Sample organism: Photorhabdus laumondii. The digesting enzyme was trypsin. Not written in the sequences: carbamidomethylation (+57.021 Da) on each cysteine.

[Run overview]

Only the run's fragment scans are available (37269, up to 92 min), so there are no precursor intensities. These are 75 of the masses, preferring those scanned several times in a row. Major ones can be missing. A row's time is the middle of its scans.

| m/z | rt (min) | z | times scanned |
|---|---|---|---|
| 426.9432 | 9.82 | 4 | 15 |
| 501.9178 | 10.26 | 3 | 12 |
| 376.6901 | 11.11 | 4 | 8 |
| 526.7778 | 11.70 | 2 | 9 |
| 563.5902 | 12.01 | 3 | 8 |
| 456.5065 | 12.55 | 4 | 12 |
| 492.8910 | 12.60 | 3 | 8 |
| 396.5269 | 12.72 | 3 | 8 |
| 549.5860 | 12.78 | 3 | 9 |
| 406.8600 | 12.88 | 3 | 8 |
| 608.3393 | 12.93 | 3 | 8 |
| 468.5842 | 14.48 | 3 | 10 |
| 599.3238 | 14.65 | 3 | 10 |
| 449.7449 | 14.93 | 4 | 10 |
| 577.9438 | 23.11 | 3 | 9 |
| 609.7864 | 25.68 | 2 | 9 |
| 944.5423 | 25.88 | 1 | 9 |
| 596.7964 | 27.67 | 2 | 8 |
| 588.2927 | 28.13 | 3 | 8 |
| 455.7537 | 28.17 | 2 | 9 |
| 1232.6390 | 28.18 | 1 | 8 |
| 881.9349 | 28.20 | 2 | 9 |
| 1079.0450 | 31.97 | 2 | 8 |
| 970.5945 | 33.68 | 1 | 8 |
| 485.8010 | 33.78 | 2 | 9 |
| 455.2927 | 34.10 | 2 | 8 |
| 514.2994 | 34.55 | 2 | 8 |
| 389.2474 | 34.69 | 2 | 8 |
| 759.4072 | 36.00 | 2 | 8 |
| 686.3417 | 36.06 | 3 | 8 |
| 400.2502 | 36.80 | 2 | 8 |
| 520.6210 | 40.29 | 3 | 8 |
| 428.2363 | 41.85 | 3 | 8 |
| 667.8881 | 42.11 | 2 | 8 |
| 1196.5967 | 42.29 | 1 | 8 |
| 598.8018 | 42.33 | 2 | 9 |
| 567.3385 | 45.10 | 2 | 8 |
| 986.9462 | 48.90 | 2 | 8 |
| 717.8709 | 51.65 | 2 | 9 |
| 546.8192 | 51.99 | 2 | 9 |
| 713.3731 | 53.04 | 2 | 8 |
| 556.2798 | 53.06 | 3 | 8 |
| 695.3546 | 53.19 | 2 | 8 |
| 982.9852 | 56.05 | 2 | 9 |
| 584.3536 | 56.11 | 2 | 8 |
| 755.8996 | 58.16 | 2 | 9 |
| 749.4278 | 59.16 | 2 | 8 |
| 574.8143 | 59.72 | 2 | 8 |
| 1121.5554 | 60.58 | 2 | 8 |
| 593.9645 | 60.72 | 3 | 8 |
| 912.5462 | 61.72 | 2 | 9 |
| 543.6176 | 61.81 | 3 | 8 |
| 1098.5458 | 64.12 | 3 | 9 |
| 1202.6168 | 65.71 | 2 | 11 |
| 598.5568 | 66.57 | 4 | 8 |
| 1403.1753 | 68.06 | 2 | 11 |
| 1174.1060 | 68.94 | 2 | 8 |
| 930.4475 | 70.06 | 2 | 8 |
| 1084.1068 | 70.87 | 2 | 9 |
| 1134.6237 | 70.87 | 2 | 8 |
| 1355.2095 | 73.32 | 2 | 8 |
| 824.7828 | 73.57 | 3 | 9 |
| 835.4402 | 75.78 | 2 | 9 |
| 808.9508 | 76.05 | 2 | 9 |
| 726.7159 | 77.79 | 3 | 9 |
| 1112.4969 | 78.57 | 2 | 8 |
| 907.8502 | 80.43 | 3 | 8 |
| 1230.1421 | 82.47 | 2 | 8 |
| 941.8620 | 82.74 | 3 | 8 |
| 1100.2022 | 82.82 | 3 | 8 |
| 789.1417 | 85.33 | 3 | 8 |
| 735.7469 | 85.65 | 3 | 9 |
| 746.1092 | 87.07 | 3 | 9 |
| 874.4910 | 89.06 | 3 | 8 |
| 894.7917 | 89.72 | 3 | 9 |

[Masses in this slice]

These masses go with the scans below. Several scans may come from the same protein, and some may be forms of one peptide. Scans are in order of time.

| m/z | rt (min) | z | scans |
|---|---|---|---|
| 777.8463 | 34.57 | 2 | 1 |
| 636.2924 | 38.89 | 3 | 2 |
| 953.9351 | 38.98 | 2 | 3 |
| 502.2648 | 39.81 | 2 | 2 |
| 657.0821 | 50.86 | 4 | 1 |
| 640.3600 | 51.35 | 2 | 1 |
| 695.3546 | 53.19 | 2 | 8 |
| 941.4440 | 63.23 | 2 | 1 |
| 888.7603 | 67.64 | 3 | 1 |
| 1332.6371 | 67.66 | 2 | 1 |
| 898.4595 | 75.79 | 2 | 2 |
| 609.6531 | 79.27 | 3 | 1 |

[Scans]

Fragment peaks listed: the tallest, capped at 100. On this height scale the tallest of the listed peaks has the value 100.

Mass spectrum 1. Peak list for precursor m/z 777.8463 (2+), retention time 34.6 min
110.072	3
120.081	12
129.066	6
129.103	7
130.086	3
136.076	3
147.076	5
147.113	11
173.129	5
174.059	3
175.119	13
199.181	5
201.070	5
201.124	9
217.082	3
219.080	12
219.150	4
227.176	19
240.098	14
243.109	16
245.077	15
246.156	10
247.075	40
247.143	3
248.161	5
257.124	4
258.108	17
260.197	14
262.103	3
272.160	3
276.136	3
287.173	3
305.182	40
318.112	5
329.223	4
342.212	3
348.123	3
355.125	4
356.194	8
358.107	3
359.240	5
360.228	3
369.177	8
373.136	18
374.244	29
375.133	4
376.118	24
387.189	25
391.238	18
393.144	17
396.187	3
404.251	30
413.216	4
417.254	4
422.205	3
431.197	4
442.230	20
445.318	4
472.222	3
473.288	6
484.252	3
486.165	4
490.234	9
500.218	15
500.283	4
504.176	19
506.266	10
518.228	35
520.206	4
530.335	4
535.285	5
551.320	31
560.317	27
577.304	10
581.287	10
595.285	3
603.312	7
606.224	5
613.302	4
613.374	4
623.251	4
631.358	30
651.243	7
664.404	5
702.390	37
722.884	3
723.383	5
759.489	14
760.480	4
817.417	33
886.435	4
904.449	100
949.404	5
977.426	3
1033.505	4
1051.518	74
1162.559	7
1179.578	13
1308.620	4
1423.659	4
Leading candidate: MDEQFSDAASNLAR - confident, 99%
Source protein: Type II toxin-antitoxin system mRNA interferase toxin, RelE/StbE family (GPY51_20230, A0A6L9JP73)
Fragment ions: y1 +R = 175.119, y2 +A = 246.156, y3 +L = 359.240, y4 +N = 473.288, y5 +S = 560.317, y6 +A = 631.358, y7 +A = 702.390, y8 +D = 817.417, y9 +S = 904.449, y10 +F = 1051.518, y11 +Q = 1179.578, y12 +E = 1308.620, y13 +D = 1423.659, b2 +MD = 247.075, b3 +E = 376.118, b4 +Q = 504.176, b5 +F = 651.243, y3-NH3 = 342.212, y9-H2O = 886.435, y10-H2O = 1033.505, y11-NH3 = 1162.559, y11-H2O++ = 581.287, b3-H2O = 358.107, b4-H2O = 486.165, a2 = 219.080, a3 = 348.123, a5 = 623.251, int. DE-CO = 217.082, int. EQ-H2O = 240.098, int. DE = 245.077, int. EQ = 258.108, int. QF = 276.136, int. DEQ-H2O = 355.125, int. DEQ = 373.136, int. DEQF = 520.206, immonium F = 120.081

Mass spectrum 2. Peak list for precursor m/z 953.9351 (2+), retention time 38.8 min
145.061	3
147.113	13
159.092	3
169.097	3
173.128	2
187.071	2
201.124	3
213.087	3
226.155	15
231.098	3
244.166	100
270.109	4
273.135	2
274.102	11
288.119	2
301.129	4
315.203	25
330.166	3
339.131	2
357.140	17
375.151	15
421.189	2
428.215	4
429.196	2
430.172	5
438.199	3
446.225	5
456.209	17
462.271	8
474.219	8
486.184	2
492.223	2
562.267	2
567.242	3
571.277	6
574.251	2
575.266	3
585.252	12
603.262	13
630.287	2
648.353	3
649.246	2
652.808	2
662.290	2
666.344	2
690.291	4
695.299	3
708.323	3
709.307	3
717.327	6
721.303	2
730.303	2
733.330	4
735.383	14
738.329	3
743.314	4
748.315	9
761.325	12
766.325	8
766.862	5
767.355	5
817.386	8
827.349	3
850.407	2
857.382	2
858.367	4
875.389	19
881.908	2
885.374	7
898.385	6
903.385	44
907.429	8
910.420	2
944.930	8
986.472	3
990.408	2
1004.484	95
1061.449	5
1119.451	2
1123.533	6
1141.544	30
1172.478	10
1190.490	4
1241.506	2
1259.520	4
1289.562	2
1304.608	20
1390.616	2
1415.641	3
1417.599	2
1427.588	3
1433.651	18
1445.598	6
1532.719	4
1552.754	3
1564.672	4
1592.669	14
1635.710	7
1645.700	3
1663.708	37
Leading candidate: SGETVEYHPGDSWFAPK - confident, 99%
Source protein: DUF861 domain-containing protein (GPY51_15605, A0A6L9JRA9)
Fragment ions: y1 +K = 147.113, y2 +P = 244.166, y3 +A = 315.203, y4 +F = 462.271, y5 +W = 648.353, y6 +S = 735.383, y7 +D = 850.407, y8 +G = 907.429, y9 +P = 1004.484, y10 +H = 1141.544, y10++ = 571.277, y11 +Y = 1304.608, y11++ = 652.808, y12 +E = 1433.651, y12++ = 717.327, y13 +V = 1532.719, y13++ = 766.862, y14++ +T = 817.386, y15++ +E = 881.908, y16++ +G = 910.420, b2 +SG = 145.061, b3 +E = 274.102, b4 +T = 375.151, b5 +V = 474.219, b6 +E = 603.262, b7 +Y = 766.325, b8 +H = 903.385, b11 +PGD = 1172.478, b12 +S = 1259.520, b13 +W = 1445.598, b14 +F = 1592.669, b15 +A = 1663.708, y2-H2O = 226.155, y9-H2O = 986.472, y10-H2O = 1123.533, y10-H2O++ = 562.267, y12-H2O = 1415.641, y12-H2O++ = 708.323, b4-H2O = 357.140, b5-H2O = 456.209, b6-H2O = 585.252, b7-H2O = 748.315, b8-H2O = 885.374, b12-H2O = 1241.506, b13-H2O = 1427.588, b15-H2O = 1645.700, a5 = 446.225, a6 = 575.266, a7 = 738.329, a8 = 875.389, a13 = 1417.599, a14 = 1564.672, a15 = 1635.710, precursor-H2O++ = 944.930, int. AP = 169.097, int. TV-CO = 173.128, int. GE = 187.071, int. TV = 201.124, int. ET-H2O = 213.087, int. ET = 231.098, int. PGD = 270.109, int. YH-CO = 273.135, int. GET = 288.119, int. YH = 301.129, int. ETV = 330.166, int. SWF = 421.189, int. EYH = 430.172, int. SWFA = 492.223, int. PGDSWF = 690.291, immonium W = 159.092, y13++ 13C = 767.355

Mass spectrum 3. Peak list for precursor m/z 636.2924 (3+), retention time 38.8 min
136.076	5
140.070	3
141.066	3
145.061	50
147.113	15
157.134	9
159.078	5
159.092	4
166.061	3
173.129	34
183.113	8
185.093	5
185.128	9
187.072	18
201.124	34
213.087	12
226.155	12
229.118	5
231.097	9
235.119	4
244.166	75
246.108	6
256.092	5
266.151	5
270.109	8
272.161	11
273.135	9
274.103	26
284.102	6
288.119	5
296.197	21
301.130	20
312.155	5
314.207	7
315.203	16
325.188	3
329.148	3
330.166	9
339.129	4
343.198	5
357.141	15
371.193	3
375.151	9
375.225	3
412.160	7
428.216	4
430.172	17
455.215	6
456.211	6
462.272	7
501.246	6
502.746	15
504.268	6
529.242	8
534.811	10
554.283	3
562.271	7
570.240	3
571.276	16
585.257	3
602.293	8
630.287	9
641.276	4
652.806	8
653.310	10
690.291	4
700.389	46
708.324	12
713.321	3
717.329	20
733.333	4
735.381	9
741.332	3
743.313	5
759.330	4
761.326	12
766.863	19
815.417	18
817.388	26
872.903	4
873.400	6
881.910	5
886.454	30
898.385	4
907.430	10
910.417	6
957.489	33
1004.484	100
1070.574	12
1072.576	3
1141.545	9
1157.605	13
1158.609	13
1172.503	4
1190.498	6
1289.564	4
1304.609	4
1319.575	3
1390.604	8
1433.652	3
The same neutral mass as scan 2, at another charge and at about the same time. Shared peaks include that scan's y11, y11++, y12, y12++, y13++, y14++, y15++ and y16++.
Leading candidate: SGETVEYHPGDSWFAPK - confident, 99%
Source protein: DUF861 domain-containing protein (GPY51_15605, A0A6L9JRA9)
Fragment ions: y1 +K = 147.113, y2 +P = 244.166, y3 +A = 315.203, y4 +F = 462.272, y6 +SW = 735.381, y8 +GD = 907.430, y9 +P = 1004.484, y9++ = 502.746, y10 +H = 1141.545, y10++ = 571.276, y11 +Y = 1304.609, y11++ = 652.806, y12 +E = 1433.652, y12++ = 717.329, y13++ +V = 766.863, y14++ +T = 817.388, y15++ +E = 881.910, y16++ +G = 910.417, b2 +SG = 145.061, b3 +E = 274.103, b4 +T = 375.151, y2-H2O = 226.155, y10-H2O++ = 562.271, y12-H2O++ = 708.324, y15-H2O++ = 872.903, y15-NH3++ = 873.400, b3-H2O = 256.092, b4-H2O = 357.141, b5-H2O = 456.211, b6-H2O = 585.257, a3 = 246.108, int. GE-CO = 159.078, int. GE = 187.072, int. ET-H2O = 213.087, int. VE = 229.118, int. ET = 231.097, int. HP = 235.119, int. PGD = 270.109, int. YH-CO = 273.135, int. GET = 288.119, int. YH = 301.130, int. ETV-H2O = 312.155, int. ETV = 330.166, int. EYH-H2O = 412.160, int. EYH = 430.172, int. VEYH = 529.242, int. PGDSWF = 690.291, immonium Y = 136.076, immonium W = 159.092, y11++ 13C = 653.310
Further peaks fit a co-eluting peptide: ISLAADPVEEVK/2 at m/z 635.85, with b2 = 201.124, b3 = 314.207, y3 = 375.225, y4 = 504.268, y6 = 700.389, y7 = 815.417, y8 = 886.454, y9 = 957.489, y10 = 1070.574, y11 = 1157.605

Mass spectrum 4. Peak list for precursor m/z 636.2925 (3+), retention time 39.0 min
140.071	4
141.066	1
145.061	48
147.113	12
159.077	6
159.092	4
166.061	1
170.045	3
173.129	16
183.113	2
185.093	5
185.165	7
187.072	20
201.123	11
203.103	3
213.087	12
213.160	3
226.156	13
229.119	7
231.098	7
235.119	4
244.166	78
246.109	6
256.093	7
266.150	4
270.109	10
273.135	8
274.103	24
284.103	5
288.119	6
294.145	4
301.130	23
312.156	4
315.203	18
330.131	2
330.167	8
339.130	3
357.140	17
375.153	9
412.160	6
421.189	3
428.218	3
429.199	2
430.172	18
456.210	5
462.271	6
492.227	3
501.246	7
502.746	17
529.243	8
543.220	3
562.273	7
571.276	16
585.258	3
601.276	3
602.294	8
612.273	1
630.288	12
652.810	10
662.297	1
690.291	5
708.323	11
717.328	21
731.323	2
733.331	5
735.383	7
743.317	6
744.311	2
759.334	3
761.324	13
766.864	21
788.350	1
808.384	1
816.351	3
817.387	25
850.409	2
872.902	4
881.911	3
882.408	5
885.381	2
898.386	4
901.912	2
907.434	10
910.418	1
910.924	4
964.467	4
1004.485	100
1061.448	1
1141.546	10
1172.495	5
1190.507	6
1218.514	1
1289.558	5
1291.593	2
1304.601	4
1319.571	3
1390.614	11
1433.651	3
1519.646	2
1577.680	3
Same neutral mass as scan 2, in a different charge state and at about the same time. Recurring here: scan 2's y11, y11++, y12, y12++, y13++, y14++, y15++ and y16++.
Leading candidate: SGETVEYHPGDSWFAPK - confident, 99%
Source protein: DUF861 domain-containing protein (GPY51_15605, A0A6L9JRA9)
Fragment ions: y1 +K = 147.113, y2 +P = 244.166, y3 +A = 315.203, y4 +F = 462.271, y6 +SW = 735.383, y7 +D = 850.409, y8 +G = 907.434, y9 +P = 1004.485, y9++ = 502.746, y10 +H = 1141.546, y10++ = 571.276, y11 +Y = 1304.601, y11++ = 652.810, y12 +E = 1433.651, y12++ = 717.328, y13++ +V = 766.864, y14++ +T = 817.387, y15++ +E = 881.911, y16++ +G = 910.418, b2 +SG = 145.061, b3 +E = 274.103, b4 +T = 375.153, b11 = 1172.495, y2-H2O = 226.156, y10-H2O++ = 562.273, y12-H2O++ = 708.323, y14-H2O++ = 808.384, y15-H2O++ = 872.902, y16-NH3++ = 901.912, b3-H2O = 256.093, b4-H2O = 357.140, b5-H2O = 456.210, b6-H2O = 585.258, b8-H2O = 885.381, a3 = 246.109, precursor-H2O+++ = 630.288, int. GE-CO = 159.077, int. TV-CO = 173.129, int. TV-H2O = 183.113, int. GE = 187.072, int. TV = 201.123, int. ET-CO = 203.103, int. ET-H2O = 213.087, int. VE = 229.119, int. ET = 231.098, int. HP = 235.119, int. PGD = 270.109, int. YH-CO = 273.135, int. GET = 288.119, int. YH = 301.130, int. ETV-H2O = 312.156, int. ETV = 330.167, int. EYH-H2O = 412.160, int. SWF = 421.189, int. EYH = 430.172, int. SWFA = 492.227, int. VEYH = 529.243, int. PGDSW = 543.220, int. PGDSWF = 690.291, immonium W = 159.092, y15++ 13C = 882.408

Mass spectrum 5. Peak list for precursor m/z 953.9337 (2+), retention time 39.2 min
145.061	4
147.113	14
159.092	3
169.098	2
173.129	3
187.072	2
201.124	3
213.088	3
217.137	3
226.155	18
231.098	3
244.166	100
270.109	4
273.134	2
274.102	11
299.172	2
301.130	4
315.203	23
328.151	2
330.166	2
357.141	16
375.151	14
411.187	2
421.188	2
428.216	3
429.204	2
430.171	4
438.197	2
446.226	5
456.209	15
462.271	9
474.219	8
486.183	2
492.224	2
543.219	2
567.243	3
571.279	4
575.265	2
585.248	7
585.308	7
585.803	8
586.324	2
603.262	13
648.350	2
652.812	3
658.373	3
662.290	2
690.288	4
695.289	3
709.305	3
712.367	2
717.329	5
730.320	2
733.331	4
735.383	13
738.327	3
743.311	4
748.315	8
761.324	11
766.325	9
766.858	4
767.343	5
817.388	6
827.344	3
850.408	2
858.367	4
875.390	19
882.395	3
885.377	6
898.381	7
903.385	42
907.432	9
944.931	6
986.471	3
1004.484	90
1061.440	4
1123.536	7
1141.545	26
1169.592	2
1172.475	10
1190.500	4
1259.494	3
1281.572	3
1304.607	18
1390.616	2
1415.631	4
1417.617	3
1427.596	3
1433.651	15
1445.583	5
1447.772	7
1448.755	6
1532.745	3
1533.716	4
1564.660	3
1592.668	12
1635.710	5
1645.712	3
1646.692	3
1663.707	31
The same neutral mass as scan 3, in a different charge state and at about the same time. Recurring here: that scan's y10, y10++, y11, y11++, y12, y12++, y13++ and y14++.
Leading candidate: SGETVEYHPGDSWFAPK - confident, 99%
Source protein: DUF861 domain-containing protein (GPY51_15605, A0A6L9JRA9)
Fragment ions: y1 +K = 147.113, y2 +P = 244.166, y3 +A = 315.203, y4 +F = 462.271, y5 +W = 648.350, y6 +S = 735.383, y7 +D = 850.408, y8 +G = 907.432, y9 +P = 1004.484, y10 +H = 1141.545, y10++ = 571.279, y11 +Y = 1304.607, y11++ = 652.812, y12 +E = 1433.651, y12++ = 717.329, y13++ +V = 766.858, y14++ +T = 817.388, b2 +SG = 145.061, b3 +E = 274.102, b4 +T = 375.151, b5 +V = 474.219, b6 +E = 603.262, b7 +Y = 766.325, b8 +H = 903.385, b14 = 1592.668, b15 +A = 1663.707, y2-H2O = 226.155, y9-H2O = 986.471, y10-H2O = 1123.536, y12-H2O = 1415.631, b4-H2O = 357.141, b5-H2O = 456.209, b6-H2O = 585.248, b7-H2O = 748.315, b8-H2O = 885.377, b13-H2O = 1427.596, a5 = 446.226, a6 = 575.265, a7 = 738.327, a8 = 875.390, a14 = 1564.660, a15 = 1635.710, precursor-H2O++ = 944.931, int. AP = 169.098, int. TV-CO = 173.129, int. GE = 187.072, int. TV = 201.124, int. ET-H2O = 213.088, int. ET = 231.098, int. PGD = 270.109, int. YH-CO = 273.134, int. YH = 301.130, int. ETV = 330.166, int. SWF = 421.188, int. EYH = 430.171, int. SWFA = 492.224, int. PGDSW = 543.219, int. PGDSWF = 690.288, immonium W = 159.092

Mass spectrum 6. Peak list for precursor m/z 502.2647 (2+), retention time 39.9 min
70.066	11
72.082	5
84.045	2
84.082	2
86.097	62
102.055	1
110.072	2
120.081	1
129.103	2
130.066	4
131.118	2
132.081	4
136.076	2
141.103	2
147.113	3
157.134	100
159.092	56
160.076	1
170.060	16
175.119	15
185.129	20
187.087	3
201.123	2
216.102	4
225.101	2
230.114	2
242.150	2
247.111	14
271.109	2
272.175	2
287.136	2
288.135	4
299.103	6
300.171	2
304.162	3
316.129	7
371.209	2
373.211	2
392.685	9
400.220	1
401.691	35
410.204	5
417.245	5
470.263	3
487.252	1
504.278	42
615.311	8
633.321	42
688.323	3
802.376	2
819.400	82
Leading candidate: unassigned

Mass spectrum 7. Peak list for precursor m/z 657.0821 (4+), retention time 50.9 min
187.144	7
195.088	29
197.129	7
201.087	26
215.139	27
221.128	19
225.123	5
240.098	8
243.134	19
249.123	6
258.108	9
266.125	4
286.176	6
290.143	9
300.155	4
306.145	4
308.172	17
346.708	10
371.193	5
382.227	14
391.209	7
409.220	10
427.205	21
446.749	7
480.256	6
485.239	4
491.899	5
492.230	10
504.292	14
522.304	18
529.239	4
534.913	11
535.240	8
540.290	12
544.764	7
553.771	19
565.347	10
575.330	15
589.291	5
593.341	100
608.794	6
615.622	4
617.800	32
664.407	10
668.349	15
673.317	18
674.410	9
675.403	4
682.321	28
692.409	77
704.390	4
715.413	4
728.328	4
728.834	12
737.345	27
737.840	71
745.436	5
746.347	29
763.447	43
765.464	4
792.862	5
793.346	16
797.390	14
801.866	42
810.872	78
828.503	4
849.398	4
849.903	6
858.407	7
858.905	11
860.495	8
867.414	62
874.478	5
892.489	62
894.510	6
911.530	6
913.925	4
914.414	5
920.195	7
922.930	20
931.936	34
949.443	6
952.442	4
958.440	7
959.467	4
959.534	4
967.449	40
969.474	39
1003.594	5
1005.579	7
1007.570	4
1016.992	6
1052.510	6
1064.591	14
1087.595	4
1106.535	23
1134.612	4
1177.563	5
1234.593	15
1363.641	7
Leading candidate: GHLTLAVAELEQEGAHTAEQLHDR - confident, 99%
Source protein: YfcL family protein (GPY51_20325, A0A6L9JTX0)
Fragment ions: y2 +DR = 290.143, y3 +H = 427.205, y4 +L = 540.290, y5 +Q = 668.349, y6 +E = 797.390, y8 +TA = 969.474, y8++ = 485.239, y9 +H = 1106.535, y9++ = 553.771, y10 +A = 1177.563, y10++ = 589.291, y11 +G = 1234.593, y11++ = 617.800, y12 +E = 1363.641, y12++ = 682.321, y13++ +Q = 746.347, y14++ +E = 810.872, y15++ +L = 867.414, y16++ +E = 931.936, y17++ +A = 967.449, y18++ +V = 1016.992, y19++ +A = 1052.510, b2 +GH = 195.088, b3 +L = 308.172, b4 +T = 409.220, b5 +L = 522.304, b6 +A = 593.341, b7 +V = 692.409, b7++ = 346.708, b8 +A = 763.447, b8++ = 382.227, b9 +E = 892.489, b9++ = 446.749, b10 +L = 1005.579, b11 +E = 1134.612, y8-NH3 = 952.442, y9-H2O++ = 544.764, y11-H2O++ = 608.794, y12-H2O++ = 673.317, y13-H2O++ = 737.345, y13-NH3++ = 737.840, y14-H2O++ = 801.866, y15-H2O++ = 858.407, y15-NH3++ = 858.905, y16-H2O++ = 922.930, y17-H2O++ = 958.440, b4-H2O = 391.209, b5-H2O = 504.292, b6-H2O = 575.330, b8-H2O = 745.436, b9-H2O = 874.478, a6 = 565.347, a7 = 664.407, int. LT-CO = 187.144, int. LT-H2O = 197.129, int. AE = 201.087, int. LT = 215.139, int. EL-H2O = 225.123, int. EQ-H2O = 240.098, int. EL = 243.134, int. EQ = 258.108, int. GAH = 266.125, int. TLA = 286.176, int. VAE = 300.155, int. LEQ = 371.193
Further peaks fit a co-eluting peptide: LLQMLQTTPLR/2 at m/z 657.39, with y6 = 715.413, y7 = 828.503, y8 = 959.534, y9 = 1087.595

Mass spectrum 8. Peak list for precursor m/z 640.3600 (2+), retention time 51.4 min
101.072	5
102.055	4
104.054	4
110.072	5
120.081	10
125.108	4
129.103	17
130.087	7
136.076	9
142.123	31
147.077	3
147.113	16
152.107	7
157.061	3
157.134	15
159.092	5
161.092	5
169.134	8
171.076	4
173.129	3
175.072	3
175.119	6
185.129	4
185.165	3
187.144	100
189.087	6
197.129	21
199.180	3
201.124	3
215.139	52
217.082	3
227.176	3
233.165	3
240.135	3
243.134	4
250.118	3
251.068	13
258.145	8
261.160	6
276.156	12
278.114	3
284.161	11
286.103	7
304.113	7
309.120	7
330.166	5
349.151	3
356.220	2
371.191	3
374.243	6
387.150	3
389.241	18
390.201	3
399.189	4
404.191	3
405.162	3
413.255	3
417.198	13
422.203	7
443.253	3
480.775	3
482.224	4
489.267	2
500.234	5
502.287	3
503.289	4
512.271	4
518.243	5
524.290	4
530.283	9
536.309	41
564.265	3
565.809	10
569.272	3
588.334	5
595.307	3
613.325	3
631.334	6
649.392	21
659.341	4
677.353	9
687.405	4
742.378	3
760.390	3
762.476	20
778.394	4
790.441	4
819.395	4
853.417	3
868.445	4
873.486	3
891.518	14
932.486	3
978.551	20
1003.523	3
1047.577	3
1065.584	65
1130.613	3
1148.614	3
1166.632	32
Leading candidate: ITSSELIFLEK - confident, 99%
Source protein: Photorhabdus luminescens subsp. laumondii TTO1 complete genome segment 11/17 (plu3116, Q7N2G4)
Fragment ions: y1 +K = 147.113, y2 +E = 276.156, y3 +L = 389.241, y4 +F = 536.309, y5 +I = 649.392, y6 +L = 762.476, y8 +SE = 978.551, y9 +S = 1065.584, y10 +T = 1166.632, b2 +IT = 215.139, b5 +SSE = 518.243, b6 +L = 631.334, y1-H2O = 129.103, y1-NH3 = 130.087, y2-H2O = 258.145, y8-H2O++ = 480.775, y9-H2O = 1047.577, y9-H2O++ = 524.290, y10-H2O = 1148.614, b2-H2O = 197.129, b3-H2O = 284.161, b4-H2O = 371.191, b5-H2O = 500.234, b6-H2O = 613.325, a2 = 187.144, int. SS-CO = 147.077, int. SS-H2O = 157.061, int. TS-CO = 161.092, int. TS-H2O = 171.076, int. SS = 175.072, int. TS = 189.087, int. LI-CO = 199.180, int. SE = 217.082, int. LI = 227.176, int. IF-CO = 233.165, int. EL = 243.134, int. IF = 261.160, int. SSE-H2O = 286.103, int. SSE = 304.113, int. SEL = 330.166, int. ELI = 356.220, int. LIF = 374.243, int. FLE = 390.201, int. TSSE = 405.162, int. SSEL = 417.198, int. SELI = 443.253, int. ELIF = 503.289, immonium E = 102.055, immonium F = 120.081

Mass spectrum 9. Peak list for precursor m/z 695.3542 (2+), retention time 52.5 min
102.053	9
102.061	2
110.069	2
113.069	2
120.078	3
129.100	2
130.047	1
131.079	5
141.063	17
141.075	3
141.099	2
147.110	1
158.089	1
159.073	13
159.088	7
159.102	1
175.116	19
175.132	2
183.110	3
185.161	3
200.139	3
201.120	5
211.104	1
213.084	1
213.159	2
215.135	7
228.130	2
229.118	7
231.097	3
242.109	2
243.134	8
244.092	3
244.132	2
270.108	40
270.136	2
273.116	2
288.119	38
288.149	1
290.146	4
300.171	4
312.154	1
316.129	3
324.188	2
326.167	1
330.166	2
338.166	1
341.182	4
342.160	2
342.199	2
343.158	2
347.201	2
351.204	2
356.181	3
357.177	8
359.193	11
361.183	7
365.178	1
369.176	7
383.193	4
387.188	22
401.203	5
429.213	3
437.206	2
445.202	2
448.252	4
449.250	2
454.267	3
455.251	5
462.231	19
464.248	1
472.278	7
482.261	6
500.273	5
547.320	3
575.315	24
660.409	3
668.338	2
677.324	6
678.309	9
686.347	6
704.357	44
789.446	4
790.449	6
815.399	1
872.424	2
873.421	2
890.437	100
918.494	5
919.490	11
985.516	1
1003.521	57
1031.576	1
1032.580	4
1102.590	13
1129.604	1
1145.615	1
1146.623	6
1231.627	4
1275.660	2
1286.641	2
Leading candidate: GTEVLWEITADR - confident, 99%
Source protein: DUF861 domain-containing protein (GPY51_15605, A0A6L9JRA9)
Fragment ions: y2 +DR = 290.146, y3 +A = 361.183, y4 +T = 462.231, y5 +I = 575.315, y6 +E = 704.357, y7 +W = 890.437, y8 +L = 1003.521, y9 +V = 1102.590, y10 +E = 1231.627, b3 +GTE = 288.119, b4 +V = 387.188, b5 +L = 500.273, b6 +W = 686.347, b7 +E = 815.399, y4-NH3 = 445.202, y7-H2O = 872.424, y7-NH3++ = 437.206, y8-H2O = 985.516, b3-H2O = 270.108, b4-H2O = 369.176, b5-H2O = 482.261, b6-H2O = 668.338, a4 = 359.193, a5 = 472.278, int. VL-CO = 185.161, int. EV-CO = 201.120, int. EV-H2O = 211.104, int. TE-H2O = 213.084, int. VL = 213.159, int. IT = 215.135, int. EV = 229.118, int. TE = 231.097, int. EI = 243.134, int. LW = 300.171, int. TEV-H2O = 312.154, int. WE = 316.129, int. EVL-H2O = 324.188, int. TEV = 330.166, int. EVL = 342.199, int. ITAD = 401.203, int. LWE = 429.213, immonium E = 102.053, int. EI 13C = 244.132

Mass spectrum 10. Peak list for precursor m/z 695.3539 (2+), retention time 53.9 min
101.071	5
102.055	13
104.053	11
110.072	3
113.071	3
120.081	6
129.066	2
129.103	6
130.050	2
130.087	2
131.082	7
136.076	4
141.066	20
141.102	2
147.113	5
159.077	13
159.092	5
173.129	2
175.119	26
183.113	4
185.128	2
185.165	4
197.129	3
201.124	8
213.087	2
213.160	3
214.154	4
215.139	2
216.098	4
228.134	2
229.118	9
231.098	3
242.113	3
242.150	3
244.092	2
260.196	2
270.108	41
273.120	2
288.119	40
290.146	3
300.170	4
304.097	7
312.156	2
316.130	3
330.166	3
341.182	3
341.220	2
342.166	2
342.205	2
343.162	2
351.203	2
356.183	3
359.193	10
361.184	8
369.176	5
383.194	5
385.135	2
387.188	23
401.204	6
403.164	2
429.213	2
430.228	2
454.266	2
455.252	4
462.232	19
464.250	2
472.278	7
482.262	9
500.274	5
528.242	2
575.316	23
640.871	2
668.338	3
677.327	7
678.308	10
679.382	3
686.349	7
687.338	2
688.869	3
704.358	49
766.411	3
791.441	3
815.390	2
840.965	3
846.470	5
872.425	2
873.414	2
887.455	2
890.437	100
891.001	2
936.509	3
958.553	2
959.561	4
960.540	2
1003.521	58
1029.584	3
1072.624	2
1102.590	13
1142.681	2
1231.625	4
Same precursor as scan 9. The peaks in common include scan 9's y3, y4, y5, y6, y7, y8, y9 and y10.
Leading candidate: GTEVLWEITADR - confident, 99%
Source protein: DUF861 domain-containing protein (GPY51_15605, A0A6L9JRA9)
Fragment ions: y1 +R = 175.119, y2 +D = 290.146, y3 +A = 361.184, y4 +T = 462.232, y5 +I = 575.316, y6 +E = 704.358, y7 +W = 890.437, y8 +L = 1003.521, y9 +V = 1102.590, y10 +E = 1231.625, b2 +GT = 159.077, b3 +E = 288.119, b4 +V = 387.188, b5 +L = 500.274, b6 +W = 686.349, b7 +E = 815.390, y2-NH3 = 273.120, y6-NH3 = 687.338, y7-H2O = 872.425, y7-NH3 = 873.414, b2-H2O = 141.066, b3-H2O = 270.108, b4-H2O = 369.176, b5-H2O = 482.262, b6-H2O = 668.338, a2 = 131.082, a4 = 359.193, a5 = 472.278, int. VL-CO = 185.165, int. IT-H2O = 197.129, int. EV-CO = 201.124, int. TE-H2O = 213.087, int. VL = 213.160, int. IT = 215.139, int. EV = 229.118, int. TE = 231.098, int. LW = 300.170, int. TEV-H2O = 312.156, int. WE = 316.130, int. TEV = 330.166, int. EVL = 342.205, int. ITAD = 401.204, int. LWE = 429.213, immonium E = 102.055, immonium W = 159.092

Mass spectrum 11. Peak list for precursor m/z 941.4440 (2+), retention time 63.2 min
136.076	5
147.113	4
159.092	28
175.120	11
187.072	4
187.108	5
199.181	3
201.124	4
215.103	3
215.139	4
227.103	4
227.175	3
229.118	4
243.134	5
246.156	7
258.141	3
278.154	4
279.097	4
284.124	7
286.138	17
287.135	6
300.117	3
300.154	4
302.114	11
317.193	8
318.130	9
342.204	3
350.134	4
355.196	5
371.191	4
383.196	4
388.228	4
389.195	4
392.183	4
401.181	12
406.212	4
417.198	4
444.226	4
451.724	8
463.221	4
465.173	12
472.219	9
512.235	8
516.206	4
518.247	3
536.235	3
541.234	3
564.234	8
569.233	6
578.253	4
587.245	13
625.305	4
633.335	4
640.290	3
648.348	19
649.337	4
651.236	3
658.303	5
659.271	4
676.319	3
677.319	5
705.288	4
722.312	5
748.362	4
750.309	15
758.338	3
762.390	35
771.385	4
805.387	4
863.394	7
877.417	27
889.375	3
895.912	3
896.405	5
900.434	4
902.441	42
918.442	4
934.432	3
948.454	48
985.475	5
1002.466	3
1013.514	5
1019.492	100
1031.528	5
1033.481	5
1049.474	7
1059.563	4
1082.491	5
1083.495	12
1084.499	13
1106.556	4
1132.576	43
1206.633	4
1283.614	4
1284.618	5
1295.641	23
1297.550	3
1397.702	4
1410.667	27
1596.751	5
Leading candidate: ADVWDYIAADNPYAAAR - confident, 99%
Source protein: Type II toxin-antitoxin system mRNA interferase toxin, RelE/StbE family (GPY51_20230, A0A6L9JP73)
Fragment ions: y1 +R = 175.120, y2 +A = 246.156, y3 +A = 317.193, y4 +A = 388.228, y6 +PY = 648.348, y7 +N = 762.390, y8 +D = 877.417, y9 +A = 948.454, y10 +A = 1019.492, y11 +I = 1132.576, y12 +Y = 1295.641, y13 +D = 1410.667, y14 +W = 1596.751, b2 +AD = 187.072, b3 +V = 286.138, b4 +W = 472.219, b5 +D = 587.245, b6 +Y = 750.309, b7 +I = 863.394, b8 +A = 934.432, y10-NH3 = 1002.466, b5-H2O = 569.233, a4 = 444.226, a6 = 722.312, int. DV-CO = 187.108, int. DV = 215.103, int. DY = 279.097, int. WD = 302.114, int. IAAD = 371.191, int. DYI = 392.183, int. DVW = 401.181, int. DYIA = 463.221, int. WDY = 465.173, int. DVWD = 516.206, immonium Y = 136.076, immonium W = 159.092
Further peaks fit a co-eluting peptide: TTDVTGTIELPEGVEMVM(ox)PGDNIQMK/3 at m/z 941.12, with y1 = 147.113, y2 = 278.154, b3 = 318.130, y3 = 406.212, b4 = 417.198, b5 = 518.247, y5 = 633.335, b7 = 676.319, y6 = 748.362, y7 = 805.387, y8 = 902.441, b9 = 918.442, b10 = 1031.528, y9 = 1049.474

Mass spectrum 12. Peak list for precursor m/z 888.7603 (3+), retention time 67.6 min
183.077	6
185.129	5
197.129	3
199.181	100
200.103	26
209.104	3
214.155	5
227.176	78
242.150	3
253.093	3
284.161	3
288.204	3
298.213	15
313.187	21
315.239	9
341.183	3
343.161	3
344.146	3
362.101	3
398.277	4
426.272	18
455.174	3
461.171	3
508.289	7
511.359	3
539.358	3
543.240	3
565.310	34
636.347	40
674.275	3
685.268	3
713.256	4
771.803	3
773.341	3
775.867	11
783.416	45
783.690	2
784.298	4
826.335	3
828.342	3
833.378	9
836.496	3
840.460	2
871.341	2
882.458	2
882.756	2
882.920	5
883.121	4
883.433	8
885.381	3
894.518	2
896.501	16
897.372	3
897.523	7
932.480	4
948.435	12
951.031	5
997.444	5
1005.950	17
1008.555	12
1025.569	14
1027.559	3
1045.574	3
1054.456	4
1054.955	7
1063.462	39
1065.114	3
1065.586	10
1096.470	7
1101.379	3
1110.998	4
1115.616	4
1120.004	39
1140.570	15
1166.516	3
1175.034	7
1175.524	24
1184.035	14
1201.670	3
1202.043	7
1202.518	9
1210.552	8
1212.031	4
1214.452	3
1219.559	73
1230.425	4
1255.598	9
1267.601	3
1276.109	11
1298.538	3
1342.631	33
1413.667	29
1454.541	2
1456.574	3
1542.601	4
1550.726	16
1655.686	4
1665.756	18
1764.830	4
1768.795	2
Leading candidate: ILAQIDDMVDHASDDELFAGGYLR - confident, 99%
Source protein: YfcL family protein (GPY51_20325, A0A6L9JTX0)
Fragment ions: y2 +LR = 288.204, y4 +GY = 508.289, y5 +G = 565.310, y6 +A = 636.347, y7 +F = 783.416, y8 +L = 896.501, y10 +DE = 1140.570, y11 +D = 1255.598, y12 +S = 1342.631, y13 +A = 1413.667, y14 +H = 1550.726, y14++ = 775.867, y15 +D = 1665.756, y15++ = 833.378, y16 +V = 1764.830, y16++ = 882.920, y17++ +M = 948.435, y18++ +D = 1005.950, y19++ +D = 1063.462, y20++ +I = 1120.004, y21++ +Q = 1184.035, y22++ +A = 1219.559, b2 +IL = 227.176, b3 +A = 298.213, b4 +Q = 426.272, b5 +I = 539.358, y18-NH3++ = 997.444, y19-H2O++ = 1054.456, y19-NH3++ = 1054.955, y20-H2O++ = 1110.998, y21-H2O++ = 1175.034, y21-NH3++ = 1175.524, y22-H2O++ = 1210.552, a2 = 199.181, a4 = 398.277, a5 = 511.359, precursor-H2O+++ = 882.756, int. LA = 185.129, int. AQ = 200.103, int. HA = 209.104, int. QI-CO = 214.155, int. QI = 242.150, int. DH = 253.093, int. LAQ = 313.187, int. IDD = 344.146, int. DDM = 362.101, int. DDMV = 461.171, y16++ 13C = 883.433

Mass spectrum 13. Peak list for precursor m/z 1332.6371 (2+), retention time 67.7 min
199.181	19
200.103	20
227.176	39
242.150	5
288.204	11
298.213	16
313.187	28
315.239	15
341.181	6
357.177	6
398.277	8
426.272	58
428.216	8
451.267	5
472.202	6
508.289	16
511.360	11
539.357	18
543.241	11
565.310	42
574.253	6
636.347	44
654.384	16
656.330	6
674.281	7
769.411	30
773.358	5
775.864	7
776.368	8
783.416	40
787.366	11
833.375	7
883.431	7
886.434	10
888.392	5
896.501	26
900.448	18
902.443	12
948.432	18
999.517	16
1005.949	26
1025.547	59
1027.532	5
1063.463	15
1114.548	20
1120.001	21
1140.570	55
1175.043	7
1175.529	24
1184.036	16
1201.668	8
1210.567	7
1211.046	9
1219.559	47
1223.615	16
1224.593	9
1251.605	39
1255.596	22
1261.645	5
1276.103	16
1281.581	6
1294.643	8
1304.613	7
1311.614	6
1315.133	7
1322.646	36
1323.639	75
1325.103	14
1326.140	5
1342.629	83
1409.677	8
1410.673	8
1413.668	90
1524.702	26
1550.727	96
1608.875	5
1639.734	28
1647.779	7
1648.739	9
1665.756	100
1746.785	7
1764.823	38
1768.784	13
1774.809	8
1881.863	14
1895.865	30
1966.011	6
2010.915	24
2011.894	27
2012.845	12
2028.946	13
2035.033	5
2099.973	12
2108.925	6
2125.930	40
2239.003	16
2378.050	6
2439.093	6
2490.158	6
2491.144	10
Same neutral mass as scan 12, at another charge and at about the same time. Recurring here: scan 12's y15++, y16, y17++, y18++, y19++, y20++, y21++ and y22++.
Leading candidate: ILAQIDDMVDHASDDELFAGGYLR - confident, 99%
Source protein: YfcL family protein (GPY51_20325, A0A6L9JTX0)
Fragment ions: y2 +LR = 288.204, y3 +Y = 451.267, y4 +G = 508.289, y5 +G = 565.310, y6 +A = 636.347, y7 +F = 783.416, y8 +L = 896.501, y9 +E = 1025.547, y10 +D = 1140.570, y11 +D = 1255.596, y12 +S = 1342.629, y13 +A = 1413.668, y14 +H = 1550.727, y14++ = 775.864, y15 +D = 1665.756, y15++ = 833.375, y16 +V = 1764.823, y17 +M = 1895.865, y17++ = 948.432, y18++ +D = 1005.949, y19 +D = 2125.930, y19++ = 1063.463, y20 +I = 2239.003, y20++ = 1120.001, y21++ +Q = 1184.036, y22++ +A = 1219.559, y23++ +L = 1276.103, b2 +IL = 227.176, b3 +A = 298.213, b4 +Q = 426.272, b5 +I = 539.357, b6 +D = 654.384, b7 +D = 769.411, b8 +M = 900.448, b9 +V = 999.517, b10 +D = 1114.548, b11 +H = 1251.605, b12 +A = 1322.646, b13 +S = 1409.677, b14 +D = 1524.702, b15 +D = 1639.734, b16 +E = 1768.784, b17 +L = 1881.863, b19 +FA = 2099.973, b23 = 2490.158, y15-NH3 = 1648.739, y21-NH3++ = 1175.529, y22-NH3++ = 1211.046, b8-NH3 = 883.431, b18-NH3 = 2011.894, a2 = 199.181, a4 = 398.277, a5 = 511.360, a11 = 1223.615, a12 = 1294.643, precursor-H2O++ = 1323.639, int. AQ = 200.103, int. QI = 242.150, int. LAQ = 313.187, int. QID = 357.177, int. AQID = 428.216, int. QIDD = 472.202, y14++ 13C = 776.368, b13 13C = 1410.673, b23 13C = 2491.144

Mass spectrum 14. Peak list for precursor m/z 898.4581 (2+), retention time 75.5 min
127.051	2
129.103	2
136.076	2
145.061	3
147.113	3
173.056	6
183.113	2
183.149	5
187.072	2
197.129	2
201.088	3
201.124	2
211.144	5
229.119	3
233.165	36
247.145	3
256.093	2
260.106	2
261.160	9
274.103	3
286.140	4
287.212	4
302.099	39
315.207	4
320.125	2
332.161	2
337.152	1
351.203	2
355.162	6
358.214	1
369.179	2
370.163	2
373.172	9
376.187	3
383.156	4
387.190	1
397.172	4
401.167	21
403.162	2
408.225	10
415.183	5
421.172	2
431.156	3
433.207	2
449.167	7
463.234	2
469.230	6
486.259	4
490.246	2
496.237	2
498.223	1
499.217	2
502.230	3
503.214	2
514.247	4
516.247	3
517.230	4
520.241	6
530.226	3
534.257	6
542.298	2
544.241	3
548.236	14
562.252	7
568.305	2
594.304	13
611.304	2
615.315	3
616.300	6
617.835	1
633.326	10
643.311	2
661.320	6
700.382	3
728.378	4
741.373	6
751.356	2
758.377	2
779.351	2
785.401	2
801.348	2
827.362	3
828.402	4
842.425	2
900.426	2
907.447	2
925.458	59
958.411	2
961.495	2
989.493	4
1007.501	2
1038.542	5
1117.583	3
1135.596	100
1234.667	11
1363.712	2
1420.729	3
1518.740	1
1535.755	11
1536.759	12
Leading candidate: no peptide assigned
Part of the spectrum fits: FLNGEVPLPSFWGGFK/2 at m/z 897.97, with y1 = 147.113, b2 = 261.160, y3 = 351.203, y4 = 408.225, y5 = 594.304, y6 = 741.373, y7 = 828.402, y8 = 925.458, y9 = 1038.542, y10 = 1135.596, y11 = 1234.667, y12 = 1363.712, y13 = 1420.729

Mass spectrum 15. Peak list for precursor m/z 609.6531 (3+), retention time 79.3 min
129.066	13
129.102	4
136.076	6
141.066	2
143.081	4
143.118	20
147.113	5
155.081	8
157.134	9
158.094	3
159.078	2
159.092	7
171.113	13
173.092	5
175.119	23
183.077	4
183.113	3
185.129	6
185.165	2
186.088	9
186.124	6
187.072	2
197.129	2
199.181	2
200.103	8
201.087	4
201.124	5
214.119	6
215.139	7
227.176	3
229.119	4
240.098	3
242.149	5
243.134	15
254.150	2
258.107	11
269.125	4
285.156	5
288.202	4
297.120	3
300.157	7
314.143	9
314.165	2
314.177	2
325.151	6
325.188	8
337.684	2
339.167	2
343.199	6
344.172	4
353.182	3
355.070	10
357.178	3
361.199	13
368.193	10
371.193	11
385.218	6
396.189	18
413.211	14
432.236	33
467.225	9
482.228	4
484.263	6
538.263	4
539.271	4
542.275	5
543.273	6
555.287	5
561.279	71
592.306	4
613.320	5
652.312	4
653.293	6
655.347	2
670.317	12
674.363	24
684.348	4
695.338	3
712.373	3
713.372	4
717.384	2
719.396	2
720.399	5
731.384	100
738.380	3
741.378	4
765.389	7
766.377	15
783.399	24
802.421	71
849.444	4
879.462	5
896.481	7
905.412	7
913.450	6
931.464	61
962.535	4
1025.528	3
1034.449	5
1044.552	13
Leading candidate: GAANVAADLLEAGIEAWR - confident, 99%
Source protein: Photorhabdus luminescens subsp. laumondii TTO1 complete genome segment 13/17 (plu3714, Q7N108)
Fragment ions: y1 +R = 175.119, y2 +W = 361.199, y3 +A = 432.236, y4 +E = 561.279, y5 +I = 674.363, y5++ = 337.684, y6 +G = 731.384, y7 +A = 802.421, y8 +E = 931.464, y9 +L = 1044.552, b2 +GA = 129.066, b3 +A = 200.103, b4 +N = 314.143, b5 +V = 413.211, b7 +AA = 555.287, b8 +D = 670.317, b9 +L = 783.399, b10 +L = 896.481, b11 +E = 1025.528, y1-NH3 = 158.094, y2-NH3 = 344.172, y4-H2O = 543.273, y6-H2O = 713.372, y8-H2O = 913.450, b4-NH3 = 297.120, b5-NH3 = 396.189, b6-NH3 = 467.225, b7-NH3 = 538.263, b8-NH3 = 653.293, b9-H2O = 765.389, b9-NH3 = 766.377, b10-NH3 = 879.462, a5 = 385.218, int. AA = 143.081, int. VA-CO = 143.118, int. AD-CO = 159.078, int. VA = 171.113, int. EA-CO = 173.092, int. EA-H2O = 183.077, int. AN = 186.088, int. NV-CO = 186.124, int. AD = 187.072, int. LL-CO = 199.181, int. EA = 201.087, int. DL-CO = 201.124, int. NV = 214.119, int. LE-CO = 215.139, int. LL = 227.176, int. DL = 229.119, int. VAA = 242.149, int. LE = 243.134, int. AAD = 258.107, int. ANV = 285.156, int. ADL = 300.157, int. LEA = 314.177, int. VAAD = 357.178, int. AADL = 371.193, immonium W = 159.092

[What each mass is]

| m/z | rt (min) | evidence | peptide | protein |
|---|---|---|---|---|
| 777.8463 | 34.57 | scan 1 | MDEQFSDAASNLAR | Type II toxin-antitoxin system mRNA interferase toxin, RelE/StbE family (A0A6L9JP73) |
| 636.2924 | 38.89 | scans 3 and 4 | SGETVEYHPGDSWFAPK | DUF861 domain-containing protein (A0A6L9JRA9) |
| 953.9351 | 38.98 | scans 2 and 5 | SGETVEYHPGDSWFAPK | DUF861 domain-containing protein (A0A6L9JRA9) |
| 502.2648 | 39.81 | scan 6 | unknown | - |
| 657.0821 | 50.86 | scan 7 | GHLTLAVAELEQEGAHTAEQLHDR | YfcL family protein (A0A6L9JTX0) |
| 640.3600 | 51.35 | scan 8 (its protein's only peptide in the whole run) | ITSSELIFLEK | Photorhabdus luminescens subsp. laumondii TTO1 complete genome segment 11/17 (Q7N2G4) (rests on one peptide) |
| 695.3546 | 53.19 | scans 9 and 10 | GTEVLWEITADR | DUF861 domain-containing protein (A0A6L9JRA9) |
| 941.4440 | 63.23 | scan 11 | ADVWDYIAADNPYAAAR | Type II toxin-antitoxin system mRNA interferase toxin, RelE/StbE family (A0A6L9JP73) |
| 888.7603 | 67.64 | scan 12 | ILAQIDDMVDHASDDELFAGGYLR | YfcL family protein (A0A6L9JTX0) |
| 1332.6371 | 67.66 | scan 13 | ILAQIDDMVDHASDDELFAGGYLR | YfcL family protein (A0A6L9JTX0) |
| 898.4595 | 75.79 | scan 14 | unknown | - |
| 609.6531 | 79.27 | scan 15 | GAANVAADLLEAGIEAWR | Photorhabdus luminescens subsp. laumondii TTO1 complete genome segment 13/17 (Q7N108) |

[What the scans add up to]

- Scans 1 and 11: 2 peptides of Type II toxin-antitoxin system mRNA interferase toxin, RelE/StbE family (GPY51_20230, A0A6L9JP73). These scans cover residues 14-44 of its 96 residues.
- Scans 2, 3, 4, 5, 9 and 10: 2 peptides of DUF861 domain-containing protein (GPY51_15605, A0A6L9JRA9). These scans cover residues 83-111 of its 122 residues.
- Scans 7, 12 and 13: 2 peptides of YfcL family protein (GPY51_20325, A0A6L9JTX0). These scans cover residues 9-56 of its 92 residues.